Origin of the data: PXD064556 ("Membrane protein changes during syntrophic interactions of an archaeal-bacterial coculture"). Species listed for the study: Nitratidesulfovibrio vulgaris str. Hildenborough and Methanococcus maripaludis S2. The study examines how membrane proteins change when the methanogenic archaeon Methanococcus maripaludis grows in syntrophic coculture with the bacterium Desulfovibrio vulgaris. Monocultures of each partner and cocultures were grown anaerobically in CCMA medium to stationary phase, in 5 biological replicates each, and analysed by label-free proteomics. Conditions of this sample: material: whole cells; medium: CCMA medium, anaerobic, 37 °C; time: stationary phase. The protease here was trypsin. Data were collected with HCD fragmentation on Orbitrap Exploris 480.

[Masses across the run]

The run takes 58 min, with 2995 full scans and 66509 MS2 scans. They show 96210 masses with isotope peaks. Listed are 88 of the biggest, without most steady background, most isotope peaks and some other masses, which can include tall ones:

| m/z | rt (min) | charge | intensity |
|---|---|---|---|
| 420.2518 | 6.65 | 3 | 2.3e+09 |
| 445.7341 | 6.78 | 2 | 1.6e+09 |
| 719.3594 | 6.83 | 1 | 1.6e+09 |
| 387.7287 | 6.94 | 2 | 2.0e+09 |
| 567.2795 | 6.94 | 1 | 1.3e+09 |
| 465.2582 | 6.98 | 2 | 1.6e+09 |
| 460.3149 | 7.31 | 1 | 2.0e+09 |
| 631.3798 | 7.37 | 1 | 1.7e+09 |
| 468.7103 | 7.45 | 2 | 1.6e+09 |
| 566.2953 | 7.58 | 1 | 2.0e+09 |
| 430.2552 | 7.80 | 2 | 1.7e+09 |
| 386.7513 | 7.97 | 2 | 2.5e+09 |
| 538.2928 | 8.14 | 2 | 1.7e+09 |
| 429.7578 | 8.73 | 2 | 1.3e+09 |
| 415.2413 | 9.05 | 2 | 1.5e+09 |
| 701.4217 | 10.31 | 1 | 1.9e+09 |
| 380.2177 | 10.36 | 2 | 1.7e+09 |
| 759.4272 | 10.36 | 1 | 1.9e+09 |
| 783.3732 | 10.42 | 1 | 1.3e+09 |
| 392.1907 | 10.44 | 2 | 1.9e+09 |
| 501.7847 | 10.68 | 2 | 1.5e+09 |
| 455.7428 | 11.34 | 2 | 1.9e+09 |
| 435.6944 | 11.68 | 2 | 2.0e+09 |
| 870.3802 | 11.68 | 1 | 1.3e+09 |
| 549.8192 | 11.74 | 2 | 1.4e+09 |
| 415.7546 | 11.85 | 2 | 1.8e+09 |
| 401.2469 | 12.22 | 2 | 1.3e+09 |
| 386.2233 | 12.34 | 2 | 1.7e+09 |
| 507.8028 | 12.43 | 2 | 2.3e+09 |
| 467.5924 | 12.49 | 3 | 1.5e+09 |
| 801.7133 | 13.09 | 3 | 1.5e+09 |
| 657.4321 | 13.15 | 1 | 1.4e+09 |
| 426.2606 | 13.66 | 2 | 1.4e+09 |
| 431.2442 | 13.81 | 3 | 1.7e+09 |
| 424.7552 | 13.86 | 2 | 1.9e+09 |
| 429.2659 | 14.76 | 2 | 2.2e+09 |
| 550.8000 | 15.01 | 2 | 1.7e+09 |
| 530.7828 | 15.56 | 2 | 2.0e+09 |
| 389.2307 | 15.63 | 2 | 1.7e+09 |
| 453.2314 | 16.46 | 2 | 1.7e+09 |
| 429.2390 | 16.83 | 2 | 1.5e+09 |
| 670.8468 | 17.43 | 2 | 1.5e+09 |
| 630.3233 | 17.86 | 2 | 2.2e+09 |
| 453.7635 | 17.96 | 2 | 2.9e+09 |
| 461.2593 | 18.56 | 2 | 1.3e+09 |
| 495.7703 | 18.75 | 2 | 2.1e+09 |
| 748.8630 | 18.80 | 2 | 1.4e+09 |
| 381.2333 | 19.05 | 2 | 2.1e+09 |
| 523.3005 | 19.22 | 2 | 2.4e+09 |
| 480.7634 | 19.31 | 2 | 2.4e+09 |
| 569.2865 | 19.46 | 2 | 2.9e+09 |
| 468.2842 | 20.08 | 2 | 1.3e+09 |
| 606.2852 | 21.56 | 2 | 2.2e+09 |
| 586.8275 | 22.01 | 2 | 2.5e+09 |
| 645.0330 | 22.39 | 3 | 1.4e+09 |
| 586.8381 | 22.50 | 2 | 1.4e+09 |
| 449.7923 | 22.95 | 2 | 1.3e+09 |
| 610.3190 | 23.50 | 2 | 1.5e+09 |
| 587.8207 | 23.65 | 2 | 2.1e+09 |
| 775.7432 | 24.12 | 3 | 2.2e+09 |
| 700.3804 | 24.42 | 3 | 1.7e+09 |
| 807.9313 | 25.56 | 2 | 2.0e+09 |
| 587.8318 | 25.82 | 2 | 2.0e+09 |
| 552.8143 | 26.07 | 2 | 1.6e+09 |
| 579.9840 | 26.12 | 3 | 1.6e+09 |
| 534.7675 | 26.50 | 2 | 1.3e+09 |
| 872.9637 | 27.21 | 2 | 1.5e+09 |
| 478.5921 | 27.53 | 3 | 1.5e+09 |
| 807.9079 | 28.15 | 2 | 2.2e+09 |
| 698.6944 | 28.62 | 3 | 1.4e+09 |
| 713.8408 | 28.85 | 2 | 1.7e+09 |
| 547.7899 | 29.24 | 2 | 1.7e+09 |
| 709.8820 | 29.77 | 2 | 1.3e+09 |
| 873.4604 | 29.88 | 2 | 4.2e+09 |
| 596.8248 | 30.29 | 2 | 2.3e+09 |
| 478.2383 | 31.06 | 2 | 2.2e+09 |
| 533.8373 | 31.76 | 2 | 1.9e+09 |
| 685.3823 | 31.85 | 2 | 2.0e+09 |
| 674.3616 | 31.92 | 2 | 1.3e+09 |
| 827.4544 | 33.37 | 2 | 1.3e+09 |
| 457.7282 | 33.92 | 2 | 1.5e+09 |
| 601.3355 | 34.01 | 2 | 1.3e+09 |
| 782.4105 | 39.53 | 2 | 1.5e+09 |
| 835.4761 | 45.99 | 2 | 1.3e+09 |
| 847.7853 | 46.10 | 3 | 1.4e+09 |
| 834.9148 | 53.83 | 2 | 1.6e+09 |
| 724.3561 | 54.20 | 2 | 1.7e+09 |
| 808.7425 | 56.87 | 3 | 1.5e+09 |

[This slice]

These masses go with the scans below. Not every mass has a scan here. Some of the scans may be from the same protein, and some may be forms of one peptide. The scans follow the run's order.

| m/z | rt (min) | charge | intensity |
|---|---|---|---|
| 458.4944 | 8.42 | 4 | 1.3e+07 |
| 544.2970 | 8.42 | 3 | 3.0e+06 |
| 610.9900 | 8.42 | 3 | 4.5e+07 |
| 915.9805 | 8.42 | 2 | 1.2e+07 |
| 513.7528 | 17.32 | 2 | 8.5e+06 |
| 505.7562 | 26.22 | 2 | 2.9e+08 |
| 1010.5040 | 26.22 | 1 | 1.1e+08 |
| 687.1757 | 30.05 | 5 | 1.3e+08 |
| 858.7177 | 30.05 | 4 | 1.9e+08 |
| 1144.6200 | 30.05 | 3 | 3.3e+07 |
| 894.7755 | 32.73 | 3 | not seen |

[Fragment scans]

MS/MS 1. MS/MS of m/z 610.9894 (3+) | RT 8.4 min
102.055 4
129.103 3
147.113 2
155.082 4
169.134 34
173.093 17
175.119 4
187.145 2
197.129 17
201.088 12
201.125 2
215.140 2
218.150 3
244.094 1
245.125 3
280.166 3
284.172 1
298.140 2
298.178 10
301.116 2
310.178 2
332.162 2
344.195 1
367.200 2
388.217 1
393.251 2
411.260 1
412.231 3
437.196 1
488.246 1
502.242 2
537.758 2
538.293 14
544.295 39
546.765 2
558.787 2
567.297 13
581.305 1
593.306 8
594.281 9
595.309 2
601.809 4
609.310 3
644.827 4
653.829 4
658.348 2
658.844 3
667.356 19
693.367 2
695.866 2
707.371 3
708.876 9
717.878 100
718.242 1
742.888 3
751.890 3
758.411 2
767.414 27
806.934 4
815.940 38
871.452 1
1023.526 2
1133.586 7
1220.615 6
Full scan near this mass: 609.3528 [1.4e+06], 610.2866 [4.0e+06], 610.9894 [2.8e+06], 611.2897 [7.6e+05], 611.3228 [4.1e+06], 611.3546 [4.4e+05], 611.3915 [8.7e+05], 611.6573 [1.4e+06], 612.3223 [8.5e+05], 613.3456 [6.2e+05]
Peak labels: 102.055 = imm. E | 129.103 = y1-H2O | 147.113 = y1 | 169.134 = int PV-CO | 173.093 = a2 | 187.145 = int TI-CO | 197.129 = int PV | 201.088 = b2 | 201.125 = y2-NH3 | 215.140 = int TI | 218.150 = y2 | 280.166 = int PVT-H2O | 298.140 = b3 | 298.178 = int PVT | 411.260 = int PVTI | 412.231 = y4 | 544.295 = y15+++ | 558.787 = y10-NH3++ | 567.297 = y10++ | 601.809 = y11-H2O++ | 658.348 = y12-H2O++ | 658.844 = y12-NH3++ | 667.356 = y12++ | 708.876 = y13-H2O++ | 717.878 = y13++ | 758.411 = y14-H2O++ | 767.414 = y14++ | 806.934 = y15-H2O++ | 815.940 = y15++ | 871.452 = y16-H2O++ | 1133.586 = y10 | 1220.615 = y11
Peptide call: AEPVTISPTTRHEGHAK (99%)

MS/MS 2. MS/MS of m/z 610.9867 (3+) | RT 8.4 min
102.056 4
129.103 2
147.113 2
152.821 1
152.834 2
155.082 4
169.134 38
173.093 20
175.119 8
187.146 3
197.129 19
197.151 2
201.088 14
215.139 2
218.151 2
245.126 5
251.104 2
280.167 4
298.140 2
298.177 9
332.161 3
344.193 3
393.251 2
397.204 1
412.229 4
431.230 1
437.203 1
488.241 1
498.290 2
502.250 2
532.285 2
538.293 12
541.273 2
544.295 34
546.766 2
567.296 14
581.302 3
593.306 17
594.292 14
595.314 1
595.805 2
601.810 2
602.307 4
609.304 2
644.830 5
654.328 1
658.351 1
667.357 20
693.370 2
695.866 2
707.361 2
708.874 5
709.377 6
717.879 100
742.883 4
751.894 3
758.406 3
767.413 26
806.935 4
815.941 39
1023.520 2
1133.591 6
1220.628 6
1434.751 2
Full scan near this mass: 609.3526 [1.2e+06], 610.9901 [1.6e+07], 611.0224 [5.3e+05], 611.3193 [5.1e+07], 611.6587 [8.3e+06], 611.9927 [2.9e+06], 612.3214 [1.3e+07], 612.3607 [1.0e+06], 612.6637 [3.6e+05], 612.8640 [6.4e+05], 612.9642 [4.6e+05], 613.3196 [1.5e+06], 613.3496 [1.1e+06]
The same precursor as scan 1 and at about the same time. The peaks in common include that scan's y10, y10++, y11, y12++, y13++, y14++, y15++ and y15+++.
Peak labels: 102.056 = imm. E | 129.103 = y1-H2O | 147.113 = y1 | 169.134 = int PV-CO | 173.093 = a2 | 187.146 = int TI-CO | 197.129 = int PV | 201.088 = b2 | 215.139 = int TI | 218.151 = y2 | 280.167 = int PVT-H2O | 298.140 = b3 | 298.177 = int PVT | 412.229 = y4 | 541.273 = y5 | 544.295 = y15+++ | 567.296 = y10++ | 601.810 = y11-H2O++ | 658.351 = y12-H2O++ | 667.357 = y12++ | 708.874 = y13-H2O++ | 709.377 = y13-H2O++ isotope | 717.879 = y13++ | 758.406 = y14-H2O++ | 767.413 = y14++ | 806.935 = y15-H2O++ | 815.941 = y15++ | 1133.591 = y10 | 1220.628 = y11 | 1434.751 = y13
Peptide call: AEPVTISPTTRHEGHAK (90%)

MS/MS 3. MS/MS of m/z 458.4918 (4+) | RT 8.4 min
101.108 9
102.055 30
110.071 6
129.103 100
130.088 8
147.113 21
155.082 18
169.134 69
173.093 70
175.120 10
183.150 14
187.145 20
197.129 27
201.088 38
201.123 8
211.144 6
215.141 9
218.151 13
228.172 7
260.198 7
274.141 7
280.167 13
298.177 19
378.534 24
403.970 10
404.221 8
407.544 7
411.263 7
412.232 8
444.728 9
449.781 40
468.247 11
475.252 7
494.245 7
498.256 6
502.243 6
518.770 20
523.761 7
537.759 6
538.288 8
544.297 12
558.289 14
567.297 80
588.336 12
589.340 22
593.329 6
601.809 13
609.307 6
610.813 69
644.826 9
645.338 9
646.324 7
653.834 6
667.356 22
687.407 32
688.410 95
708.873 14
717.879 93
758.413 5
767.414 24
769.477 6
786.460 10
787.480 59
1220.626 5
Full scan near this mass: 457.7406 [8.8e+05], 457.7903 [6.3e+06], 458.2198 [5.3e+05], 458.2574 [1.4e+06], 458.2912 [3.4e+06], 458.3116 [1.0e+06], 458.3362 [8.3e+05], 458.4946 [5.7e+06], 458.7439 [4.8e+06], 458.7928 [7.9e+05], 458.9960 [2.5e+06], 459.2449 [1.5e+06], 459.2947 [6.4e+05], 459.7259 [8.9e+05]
Same neutral mass as scan 2, at another charge and at about the same time. Shared peaks include that scan's y2, y4, y10++, y11, y12++, y13++, y14++ and y15+++.
Peak labels: 101.108 = imm. K | 102.055 = imm. E | 110.071 = imm. H | 129.103 = y1-H2O | 130.088 = y1-NH3 | 147.113 = y1 | 169.134 = int PV-CO | 173.093 = a2 | 187.145 = int TI-CO | 197.129 = int PV | 201.088 = b2 | 201.123 = y2-NH3 | 215.141 = int TI | 218.151 = y2 | 280.167 = int PVT-H2O | 298.177 = int PVT | 378.534 = y10+++ | 407.544 = y11+++ | 411.263 = int PVTI | 412.232 = y4 | 468.247 = y8++ | 498.256 = b5 | 518.770 = y9++ | 544.297 = y15+++ | 558.289 = y10-H2O++ | 567.297 = y10++ | 593.329 = b6-H2O | 601.809 = y11-H2O++ | 610.813 = y11++ | 667.356 = y12++ | 708.873 = y13-H2O++ | 717.879 = y13++ | 758.413 = y14-H2O++ | 767.414 = y14++ | 1220.626 = y11
Peptide call: AEPVTISPTTRHEGHAK (90%)

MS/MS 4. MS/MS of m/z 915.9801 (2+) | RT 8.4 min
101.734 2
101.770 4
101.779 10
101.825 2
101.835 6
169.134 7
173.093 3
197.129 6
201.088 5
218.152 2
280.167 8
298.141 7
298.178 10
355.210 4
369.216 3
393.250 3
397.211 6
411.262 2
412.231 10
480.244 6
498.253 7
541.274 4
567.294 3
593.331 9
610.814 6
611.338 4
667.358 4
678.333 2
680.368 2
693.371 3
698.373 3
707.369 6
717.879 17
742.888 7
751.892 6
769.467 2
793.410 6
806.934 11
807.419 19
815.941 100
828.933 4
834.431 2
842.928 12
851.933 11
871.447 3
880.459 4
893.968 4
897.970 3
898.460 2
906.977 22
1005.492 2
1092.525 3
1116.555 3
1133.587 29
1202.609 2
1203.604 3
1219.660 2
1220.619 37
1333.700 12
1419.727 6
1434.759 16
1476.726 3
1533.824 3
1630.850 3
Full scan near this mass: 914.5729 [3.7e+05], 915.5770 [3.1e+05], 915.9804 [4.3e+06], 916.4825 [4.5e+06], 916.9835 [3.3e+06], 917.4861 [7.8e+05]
The same neutral mass as scan 1, in a different charge state and at about the same time. Shared peaks include that scan's y2, y4, y10, y10++, y11, y12++, y13++ and y15++.
Peak labels: 169.134 = int PV-CO | 173.093 = a2 | 197.129 = int PV | 201.088 = b2 | 218.152 = y2 | 280.167 = int PVT-H2O | 298.141 = b3 | 298.178 = int PVT | 355.210 = y3 | 369.216 = a4 | 397.211 = b4 | 411.262 = int PVTI | 412.231 = y4 | 480.244 = b5-H2O | 498.253 = b5 | 541.274 = y5 | 567.294 = y10++ | 593.331 = b6-H2O | 610.814 = y11++ | 611.338 = b6 | 667.358 = y12++ | 678.333 = y6 | 680.368 = b7-H2O | 698.373 = b7 | 717.879 = y13++ | 806.934 = y15-H2O++ | 807.419 = b15++ | 815.941 = y15++ | 834.431 = y7 | 842.928 = b16++ | 871.447 = y16-H2O++ | 880.459 = y16++ | 906.977 = precursor-H2O++ | 1116.555 = y10-NH3 | 1133.587 = y10 | 1202.609 = y11-H2O | 1203.604 = y11-NH3 | 1220.619 = y11 | 1333.700 = y12 | 1419.727 = b13 | 1434.759 = y13 | 1533.824 = y14 | 1630.850 = y15
Peptide call: AEPVTISPTTRHEGHAK (99%)

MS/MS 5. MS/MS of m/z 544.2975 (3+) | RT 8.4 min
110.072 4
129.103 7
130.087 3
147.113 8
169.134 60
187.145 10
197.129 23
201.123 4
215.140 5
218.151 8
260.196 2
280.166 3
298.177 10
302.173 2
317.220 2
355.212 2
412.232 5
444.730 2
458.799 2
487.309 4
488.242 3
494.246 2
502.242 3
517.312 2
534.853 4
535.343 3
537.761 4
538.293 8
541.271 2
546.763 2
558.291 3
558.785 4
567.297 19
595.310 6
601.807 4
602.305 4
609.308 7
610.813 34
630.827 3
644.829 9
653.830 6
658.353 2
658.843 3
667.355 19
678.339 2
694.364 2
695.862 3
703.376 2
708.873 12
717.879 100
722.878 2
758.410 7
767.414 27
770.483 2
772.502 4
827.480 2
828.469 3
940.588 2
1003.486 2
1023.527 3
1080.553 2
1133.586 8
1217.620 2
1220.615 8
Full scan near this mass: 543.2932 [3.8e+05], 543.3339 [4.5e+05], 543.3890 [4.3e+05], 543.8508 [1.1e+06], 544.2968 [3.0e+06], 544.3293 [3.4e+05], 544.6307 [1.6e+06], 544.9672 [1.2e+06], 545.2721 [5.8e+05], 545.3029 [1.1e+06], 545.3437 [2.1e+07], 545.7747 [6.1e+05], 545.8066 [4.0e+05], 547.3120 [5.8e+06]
Relative to scan 3, this peptide measures about 200.07 Da lighter. The two peak together, so the shorter may have broken off the longer in the ion source. Recurring here: scan 3's y2, y4, y10++, y11, y11++, y12++, y13++ and y14++.
Peak labels: 110.072 = imm. H | 129.103 = y1-H2O | 130.087 = y1-NH3 | 147.113 = y1 | 169.134 = a2 | 187.145 = int TI-CO | 197.129 = b2 | 201.123 = y2-NH3 | 215.140 = int TI | 218.151 = y2 | 280.166 = b3-H2O | 298.177 = b3 | 302.173 = int TIS | 355.212 = y3 | 412.232 = y4 | 538.293 = precursor-H2O+++ | 541.271 = y5 | 558.291 = y10-H2O++ | 558.785 = y10-NH3++ | 567.297 = y10++ | 602.305 = y11-NH3++ | 610.813 = y11++ | 658.353 = y12-H2O++ | 658.843 = y12-NH3++ | 667.355 = y12++ | 678.339 = y6 | 708.873 = y13-H2O++ | 717.879 = y13++ | 758.410 = y14-H2O++ | 767.414 = y14++ | 1133.586 = y10 | 1220.615 = y11
Peptide call: PVTISPTTRHEGHAK (99%)

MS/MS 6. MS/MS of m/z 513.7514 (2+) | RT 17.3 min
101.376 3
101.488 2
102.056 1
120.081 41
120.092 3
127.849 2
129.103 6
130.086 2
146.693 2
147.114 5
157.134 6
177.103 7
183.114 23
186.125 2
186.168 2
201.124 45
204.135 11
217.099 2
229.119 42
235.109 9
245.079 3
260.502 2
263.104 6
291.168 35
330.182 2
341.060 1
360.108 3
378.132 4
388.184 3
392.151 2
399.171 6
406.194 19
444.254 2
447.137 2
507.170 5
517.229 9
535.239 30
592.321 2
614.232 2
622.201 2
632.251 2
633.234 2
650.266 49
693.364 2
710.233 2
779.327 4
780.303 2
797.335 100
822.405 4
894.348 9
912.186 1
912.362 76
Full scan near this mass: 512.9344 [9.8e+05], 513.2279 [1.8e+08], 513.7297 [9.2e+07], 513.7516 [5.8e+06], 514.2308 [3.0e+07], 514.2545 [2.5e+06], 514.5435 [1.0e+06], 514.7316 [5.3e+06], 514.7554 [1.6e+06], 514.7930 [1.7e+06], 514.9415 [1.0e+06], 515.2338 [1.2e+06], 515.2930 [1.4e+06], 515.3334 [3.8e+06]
Peak labels: 102.056 = imm. E | 120.081 = imm. F | 129.103 = y1-H2O | 130.086 = y1-NH3 | 147.114 = y1 | 177.103 = a2 | 186.125 = y2-H2O | 204.135 = y2 | 592.321 = y5 | 693.364 = y6 | 822.405 = y7
Peptide call: GFETM(+15.99)LQGK (90%)
Likely co-fragmented peptide: LDFDEDSGK/2 at m/z 513.23, with 229.119 = b2 | 291.168 = y3 | 406.194 = y4 | 535.239 = y5 | 650.266 = y6 | 797.335 = y7 | 912.362 = y8

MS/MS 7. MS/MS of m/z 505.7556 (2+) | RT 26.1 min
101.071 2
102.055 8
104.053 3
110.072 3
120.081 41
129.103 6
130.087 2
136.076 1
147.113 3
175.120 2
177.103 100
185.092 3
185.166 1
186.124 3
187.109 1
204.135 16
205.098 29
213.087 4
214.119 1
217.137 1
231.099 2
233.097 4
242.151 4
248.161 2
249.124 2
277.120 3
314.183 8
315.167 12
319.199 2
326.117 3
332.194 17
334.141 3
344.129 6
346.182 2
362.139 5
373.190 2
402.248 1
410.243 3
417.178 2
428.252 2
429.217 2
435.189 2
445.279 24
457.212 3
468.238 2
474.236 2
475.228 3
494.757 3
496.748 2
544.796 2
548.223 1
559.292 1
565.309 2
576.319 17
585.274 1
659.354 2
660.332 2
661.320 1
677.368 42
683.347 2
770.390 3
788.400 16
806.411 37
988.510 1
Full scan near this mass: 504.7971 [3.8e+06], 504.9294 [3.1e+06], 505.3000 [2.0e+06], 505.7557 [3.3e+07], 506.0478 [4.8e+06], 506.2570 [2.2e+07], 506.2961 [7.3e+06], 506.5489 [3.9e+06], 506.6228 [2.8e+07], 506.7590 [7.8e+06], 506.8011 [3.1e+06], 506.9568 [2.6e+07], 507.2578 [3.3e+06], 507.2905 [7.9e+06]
Against scan 6, this peptide measures about 15.99 Da lighter. Shared peaks include scan 6's y1 and y2. Moved by the same mass: that scan's y5 to 576.319, y6 to 677.368, y7 to 806.411.
Peak labels: 101.071 = imm. Q | 102.055 = imm. E | 104.053 = imm. M | 120.081 = imm. F | 129.103 = y1-H2O | 130.087 = y1-NH3 | 147.113 = y1 | 177.103 = a2 | 186.124 = y2-H2O | 187.109 = y2-NH3 | 204.135 = y2 | 205.098 = b2 | 213.087 = int ET-H2O | 231.099 = int ET | 233.097 = int TM | 242.151 = int LQ | 249.124 = int FE-CO | 277.120 = int FE | 314.183 = y3-H2O | 315.167 = y3-NH3 | 332.194 = y3 | 334.141 = b3 | 344.129 = int ETM-H2O | 346.182 = int TML | 362.139 = int ETM | 373.190 = int MLQ | 417.178 = b4-H2O | 428.252 = y4-NH3 | 435.189 = b4 | 445.279 = y4 | 468.238 = y8-H2O++ | 474.236 = int TMLQ | 475.228 = int ETML | 496.748 = precursor-H2O++ | 548.223 = b5-H2O | 559.292 = y5-NH3 | 576.319 = y5 | 659.354 = y6-H2O | 677.368 = y6 | 788.400 = y7-H2O | 806.411 = y7
Peptide call: GFETMLQGK (99%)

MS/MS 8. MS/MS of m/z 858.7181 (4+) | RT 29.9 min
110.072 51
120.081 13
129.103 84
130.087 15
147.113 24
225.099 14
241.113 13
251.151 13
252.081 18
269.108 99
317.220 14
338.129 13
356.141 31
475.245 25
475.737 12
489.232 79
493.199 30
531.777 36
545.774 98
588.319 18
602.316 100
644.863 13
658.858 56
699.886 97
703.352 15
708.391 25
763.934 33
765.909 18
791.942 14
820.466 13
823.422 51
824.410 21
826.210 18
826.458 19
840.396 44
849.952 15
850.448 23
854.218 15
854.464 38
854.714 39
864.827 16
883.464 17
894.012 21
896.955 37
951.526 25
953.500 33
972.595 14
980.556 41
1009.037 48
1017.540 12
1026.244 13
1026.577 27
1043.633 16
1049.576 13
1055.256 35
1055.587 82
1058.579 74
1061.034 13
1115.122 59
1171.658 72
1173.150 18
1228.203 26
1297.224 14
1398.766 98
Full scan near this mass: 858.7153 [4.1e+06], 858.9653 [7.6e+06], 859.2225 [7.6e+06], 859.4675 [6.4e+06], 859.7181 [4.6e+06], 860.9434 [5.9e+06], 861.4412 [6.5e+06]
Peak labels: 110.072 = imm. H | 120.081 = imm. F | 129.103 = y1-H2O | 130.087 = y1-NH3 | 147.113 = y1 | 225.099 = int HS | 241.113 = a2 | 251.151 = int LH | 269.108 = b2 | 317.220 = y3 | 338.129 = b3-H2O | 356.141 = b3 | 489.232 = b8++ | 493.199 = b4 | 545.774 = b9++ | 602.316 = b10++ | 658.858 = b11++ | 699.886 = y13++ | 708.391 = b12++ | 763.934 = y14++ | 765.909 = b13++ | 820.466 = y15++ | 823.422 = b14++ | 840.396 = b7 | 854.218 = precursor-H2O++++ | 854.464 = precursor-NH3++++ | 854.714 = precursor-NH3++++ isotope | 864.827 = y23+++ | 894.012 = y16++ | 896.955 = b15++ | 951.526 = y17++ | 953.500 = b16++ | 972.595 = y9 | 980.556 = y26+++ | 1009.037 = y18++ | 1017.540 = b17++ | 1026.244 = y27+++ | 1026.577 = y27+++ isotope | 1043.633 = y10 | 1049.576 = y19-H2O++ | 1055.256 = y28+++ | 1055.587 = y28+++ isotope | 1058.579 = y19++ | 1115.122 = y20++ | 1171.658 = y21++ | 1228.203 = y22++ | 1398.766 = y13
Peptide call: MHSHPLHHLLIVDDFLKPEEAGTLRVEGIK (90%); or MHSHPLHHLLIVDDFLKPEEAGTLRVDAIK (5%)

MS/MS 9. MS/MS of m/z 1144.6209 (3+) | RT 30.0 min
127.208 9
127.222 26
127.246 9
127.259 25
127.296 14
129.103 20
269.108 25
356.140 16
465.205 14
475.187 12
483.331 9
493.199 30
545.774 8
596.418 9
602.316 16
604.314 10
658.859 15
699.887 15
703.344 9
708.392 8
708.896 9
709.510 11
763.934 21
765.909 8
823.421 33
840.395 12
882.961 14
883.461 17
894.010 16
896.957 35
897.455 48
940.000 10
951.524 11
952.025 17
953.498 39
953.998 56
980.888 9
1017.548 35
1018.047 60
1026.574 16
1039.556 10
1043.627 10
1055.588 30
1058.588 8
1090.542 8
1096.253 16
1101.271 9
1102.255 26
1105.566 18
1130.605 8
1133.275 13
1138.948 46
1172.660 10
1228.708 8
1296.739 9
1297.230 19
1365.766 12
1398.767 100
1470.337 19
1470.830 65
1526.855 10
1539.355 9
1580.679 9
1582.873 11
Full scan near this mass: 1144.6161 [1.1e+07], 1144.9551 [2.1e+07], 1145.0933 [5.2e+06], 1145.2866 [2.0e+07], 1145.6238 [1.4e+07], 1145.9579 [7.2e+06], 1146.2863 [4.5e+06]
The same neutral mass as scan 8, in a different charge state and at about the same time. The peaks in common include scan 8's b16++, b17++, y10, y13, y13++, y14++, y16++ and y17++.
Peak labels: 129.103 = y1-H2O | 269.108 = b2 | 356.140 = b3 | 465.205 = a4 | 475.187 = b4-H2O | 493.199 = b4 | 545.774 = b9++ | 602.316 = b10++ | 658.859 = b11++ | 699.887 = y13++ | 703.344 = b6 | 708.392 = b12++ | 708.896 = b12++ isotope | 763.934 = y14++ | 765.909 = b13++ | 823.421 = b14++ | 840.395 = b7 | 894.010 = y16++ | 896.957 = b15++ | 897.455 = b15++ isotope | 951.524 = y17++ | 952.025 = y17++ isotope | 953.498 = b16++ | 953.998 = b16++ isotope | 1017.548 = b17++ | 1018.047 = b17++ isotope | 1043.627 = y10 | 1090.542 = b9 | 1130.605 = b19++ | 1138.948 = precursor-NH3+++ | 1172.660 = y11 | 1296.739 = y23++ | 1297.230 = y23++ isotope | 1398.767 = y13 | 1470.337 = y26++ | 1526.855 = y14
Peptide call: MHSHPLHHLLIVDDFLKPEEAGTLRVEGIK (50%); or MHSHPLHHLLIVDDFLKPEEAGTLRVDAIK (45%)

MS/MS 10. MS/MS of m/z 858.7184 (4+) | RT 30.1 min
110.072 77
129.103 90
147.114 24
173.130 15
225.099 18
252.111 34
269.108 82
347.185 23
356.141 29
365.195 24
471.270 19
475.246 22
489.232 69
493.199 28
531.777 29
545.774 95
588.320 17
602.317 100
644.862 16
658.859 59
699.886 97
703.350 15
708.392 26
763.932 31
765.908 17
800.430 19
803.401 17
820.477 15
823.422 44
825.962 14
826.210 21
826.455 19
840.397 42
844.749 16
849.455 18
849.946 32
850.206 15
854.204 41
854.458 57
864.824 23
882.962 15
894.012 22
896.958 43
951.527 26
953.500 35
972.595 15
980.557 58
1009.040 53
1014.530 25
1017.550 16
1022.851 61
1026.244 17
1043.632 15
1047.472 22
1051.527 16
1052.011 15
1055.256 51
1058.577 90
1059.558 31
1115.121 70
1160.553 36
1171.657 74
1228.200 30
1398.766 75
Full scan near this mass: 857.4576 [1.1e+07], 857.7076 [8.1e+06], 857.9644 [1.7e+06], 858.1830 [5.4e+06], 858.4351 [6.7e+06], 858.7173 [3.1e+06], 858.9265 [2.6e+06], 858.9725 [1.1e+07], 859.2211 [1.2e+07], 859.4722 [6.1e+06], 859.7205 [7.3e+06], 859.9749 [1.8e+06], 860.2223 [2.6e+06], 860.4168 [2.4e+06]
Same precursor as scan 8 and at about the same time. Shared peaks include scan 8's y19++, y20++, y21++, y22++, y23+++, y26+++, y27+++ and y28+++.
Peak labels: 110.072 = imm. H | 129.103 = y1-H2O | 147.114 = y1 | 225.099 = int HS | 269.108 = b2 | 356.141 = b3 | 489.232 = b8++ | 493.199 = b4 | 545.774 = b9++ | 602.317 = b10++ | 658.859 = b11++ | 699.886 = y13++ | 708.392 = b12++ | 763.932 = y14++ | 765.908 = b13++ | 820.477 = y15++ | 823.422 = b14++ | 825.962 = y29++++ | 826.210 = y29++++ isotope | 826.455 = y29++++ 2nd isotope | 840.397 = b7 | 854.458 = precursor-NH3++++ | 864.824 = y23+++ | 894.012 = y16++ | 896.958 = b15++ | 951.527 = y17++ | 953.500 = b16++ | 972.595 = y9 | 980.557 = y26+++ | 1009.040 = y18++ | 1017.550 = b17++ | 1026.244 = y27+++ | 1043.632 = y10 | 1055.256 = y28+++ | 1058.577 = y19++ | 1115.121 = y20++ | 1171.657 = y21++ | 1228.200 = y22++ | 1398.766 = y13
Peptide call: MHSHPLHHLLIVDDFLKPEEAGTLRVEGIK (50%); or MHSHPLHHLLIVDDFLKPEEAGTLRVDAIK (45%)
Likely co-fragmented peptide: HNLPYIATDSTFGNRDAINWKDVTEVPAQR/4 at m/z 857.94, with 252.111 = b2 | 365.195 = b3 | 471.270 = y4 | 800.430 = y7 | 1014.530 = y9

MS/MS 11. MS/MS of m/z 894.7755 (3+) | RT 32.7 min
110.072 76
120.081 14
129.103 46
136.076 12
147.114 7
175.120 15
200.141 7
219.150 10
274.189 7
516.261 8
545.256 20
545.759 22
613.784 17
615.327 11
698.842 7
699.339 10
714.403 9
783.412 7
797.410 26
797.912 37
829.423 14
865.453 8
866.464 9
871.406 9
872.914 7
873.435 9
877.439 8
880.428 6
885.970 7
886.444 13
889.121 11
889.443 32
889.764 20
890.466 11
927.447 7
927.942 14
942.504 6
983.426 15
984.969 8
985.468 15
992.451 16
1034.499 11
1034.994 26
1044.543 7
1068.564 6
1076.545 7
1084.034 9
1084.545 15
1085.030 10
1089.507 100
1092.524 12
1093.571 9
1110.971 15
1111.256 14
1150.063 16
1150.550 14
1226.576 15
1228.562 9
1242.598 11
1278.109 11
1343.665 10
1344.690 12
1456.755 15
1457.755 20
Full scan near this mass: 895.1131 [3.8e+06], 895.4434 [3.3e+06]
Peak labels: 110.072 = imm. H | 120.081 = b3-H2O++ | 175.120 = y1 | 200.141 = b2 | 516.261 = b5 | 615.327 = b6 | 714.403 = b7 | 829.423 = b8 | 927.447 = y18++ | 927.942 = y18++ isotope | 984.969 = y19++ | 985.468 = y19++ isotope | 1034.499 = y20++ | 1034.994 = y20++ isotope | 1068.564 = b11-H2O | 1084.034 = y21++ | 1084.545 = y21++ isotope
Peptide call: KAGQMVVDVTGGEGIHPPNLM(+15.99)VGGM(+15.99)R (60%)

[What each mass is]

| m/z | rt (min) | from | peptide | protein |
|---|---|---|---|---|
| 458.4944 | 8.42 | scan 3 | AEPVTISPTTRHEGHAK | fruA |
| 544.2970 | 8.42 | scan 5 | PVTISPTTRHEGHAK | fruA |
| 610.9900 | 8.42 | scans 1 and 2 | AEPVTISPTTRHEGHAK | fruA |
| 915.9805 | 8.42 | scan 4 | AEPVTISPTTRHEGHAK | fruA |
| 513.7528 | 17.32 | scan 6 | GFETM(+15.99)LQGK | fruA |
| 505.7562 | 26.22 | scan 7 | GFETMLQGK | fruA |
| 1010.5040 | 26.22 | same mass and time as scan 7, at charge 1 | GFETMLQGK | fruA |
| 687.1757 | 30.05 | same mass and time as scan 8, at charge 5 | MHSHPLHHLLIVDDFLKPEEAGTLRVEGIK | fruA |
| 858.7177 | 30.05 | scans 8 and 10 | MHSHPLHHLLIVDDFLKPEEAGTLRVEGIK | fruA |
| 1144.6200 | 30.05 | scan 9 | MHSHPLHHLLIVDDFLKPEEAGTLRVEGIK (uncertain) | fruA, if the peptide is right |
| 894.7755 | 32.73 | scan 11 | KAGQMVVDVTGGEGIHPPNLM(+15.99)VGGM(+15.99)R (uncertain) | a variant or close relative of fruA, if the peptide is right |

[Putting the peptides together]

- Scans 1, 2, 3, 4, 5, 6, 7 and 8: 4 peptides of Coenzyme F420 hydrogenase subunit alpha (fruA, Q6LXG9, Methanococcus maripaludis). These scans cover residues 2-18, 42-50 and 103-132 of its 414 residues. Scans 9, 10 and 11 may belong here too.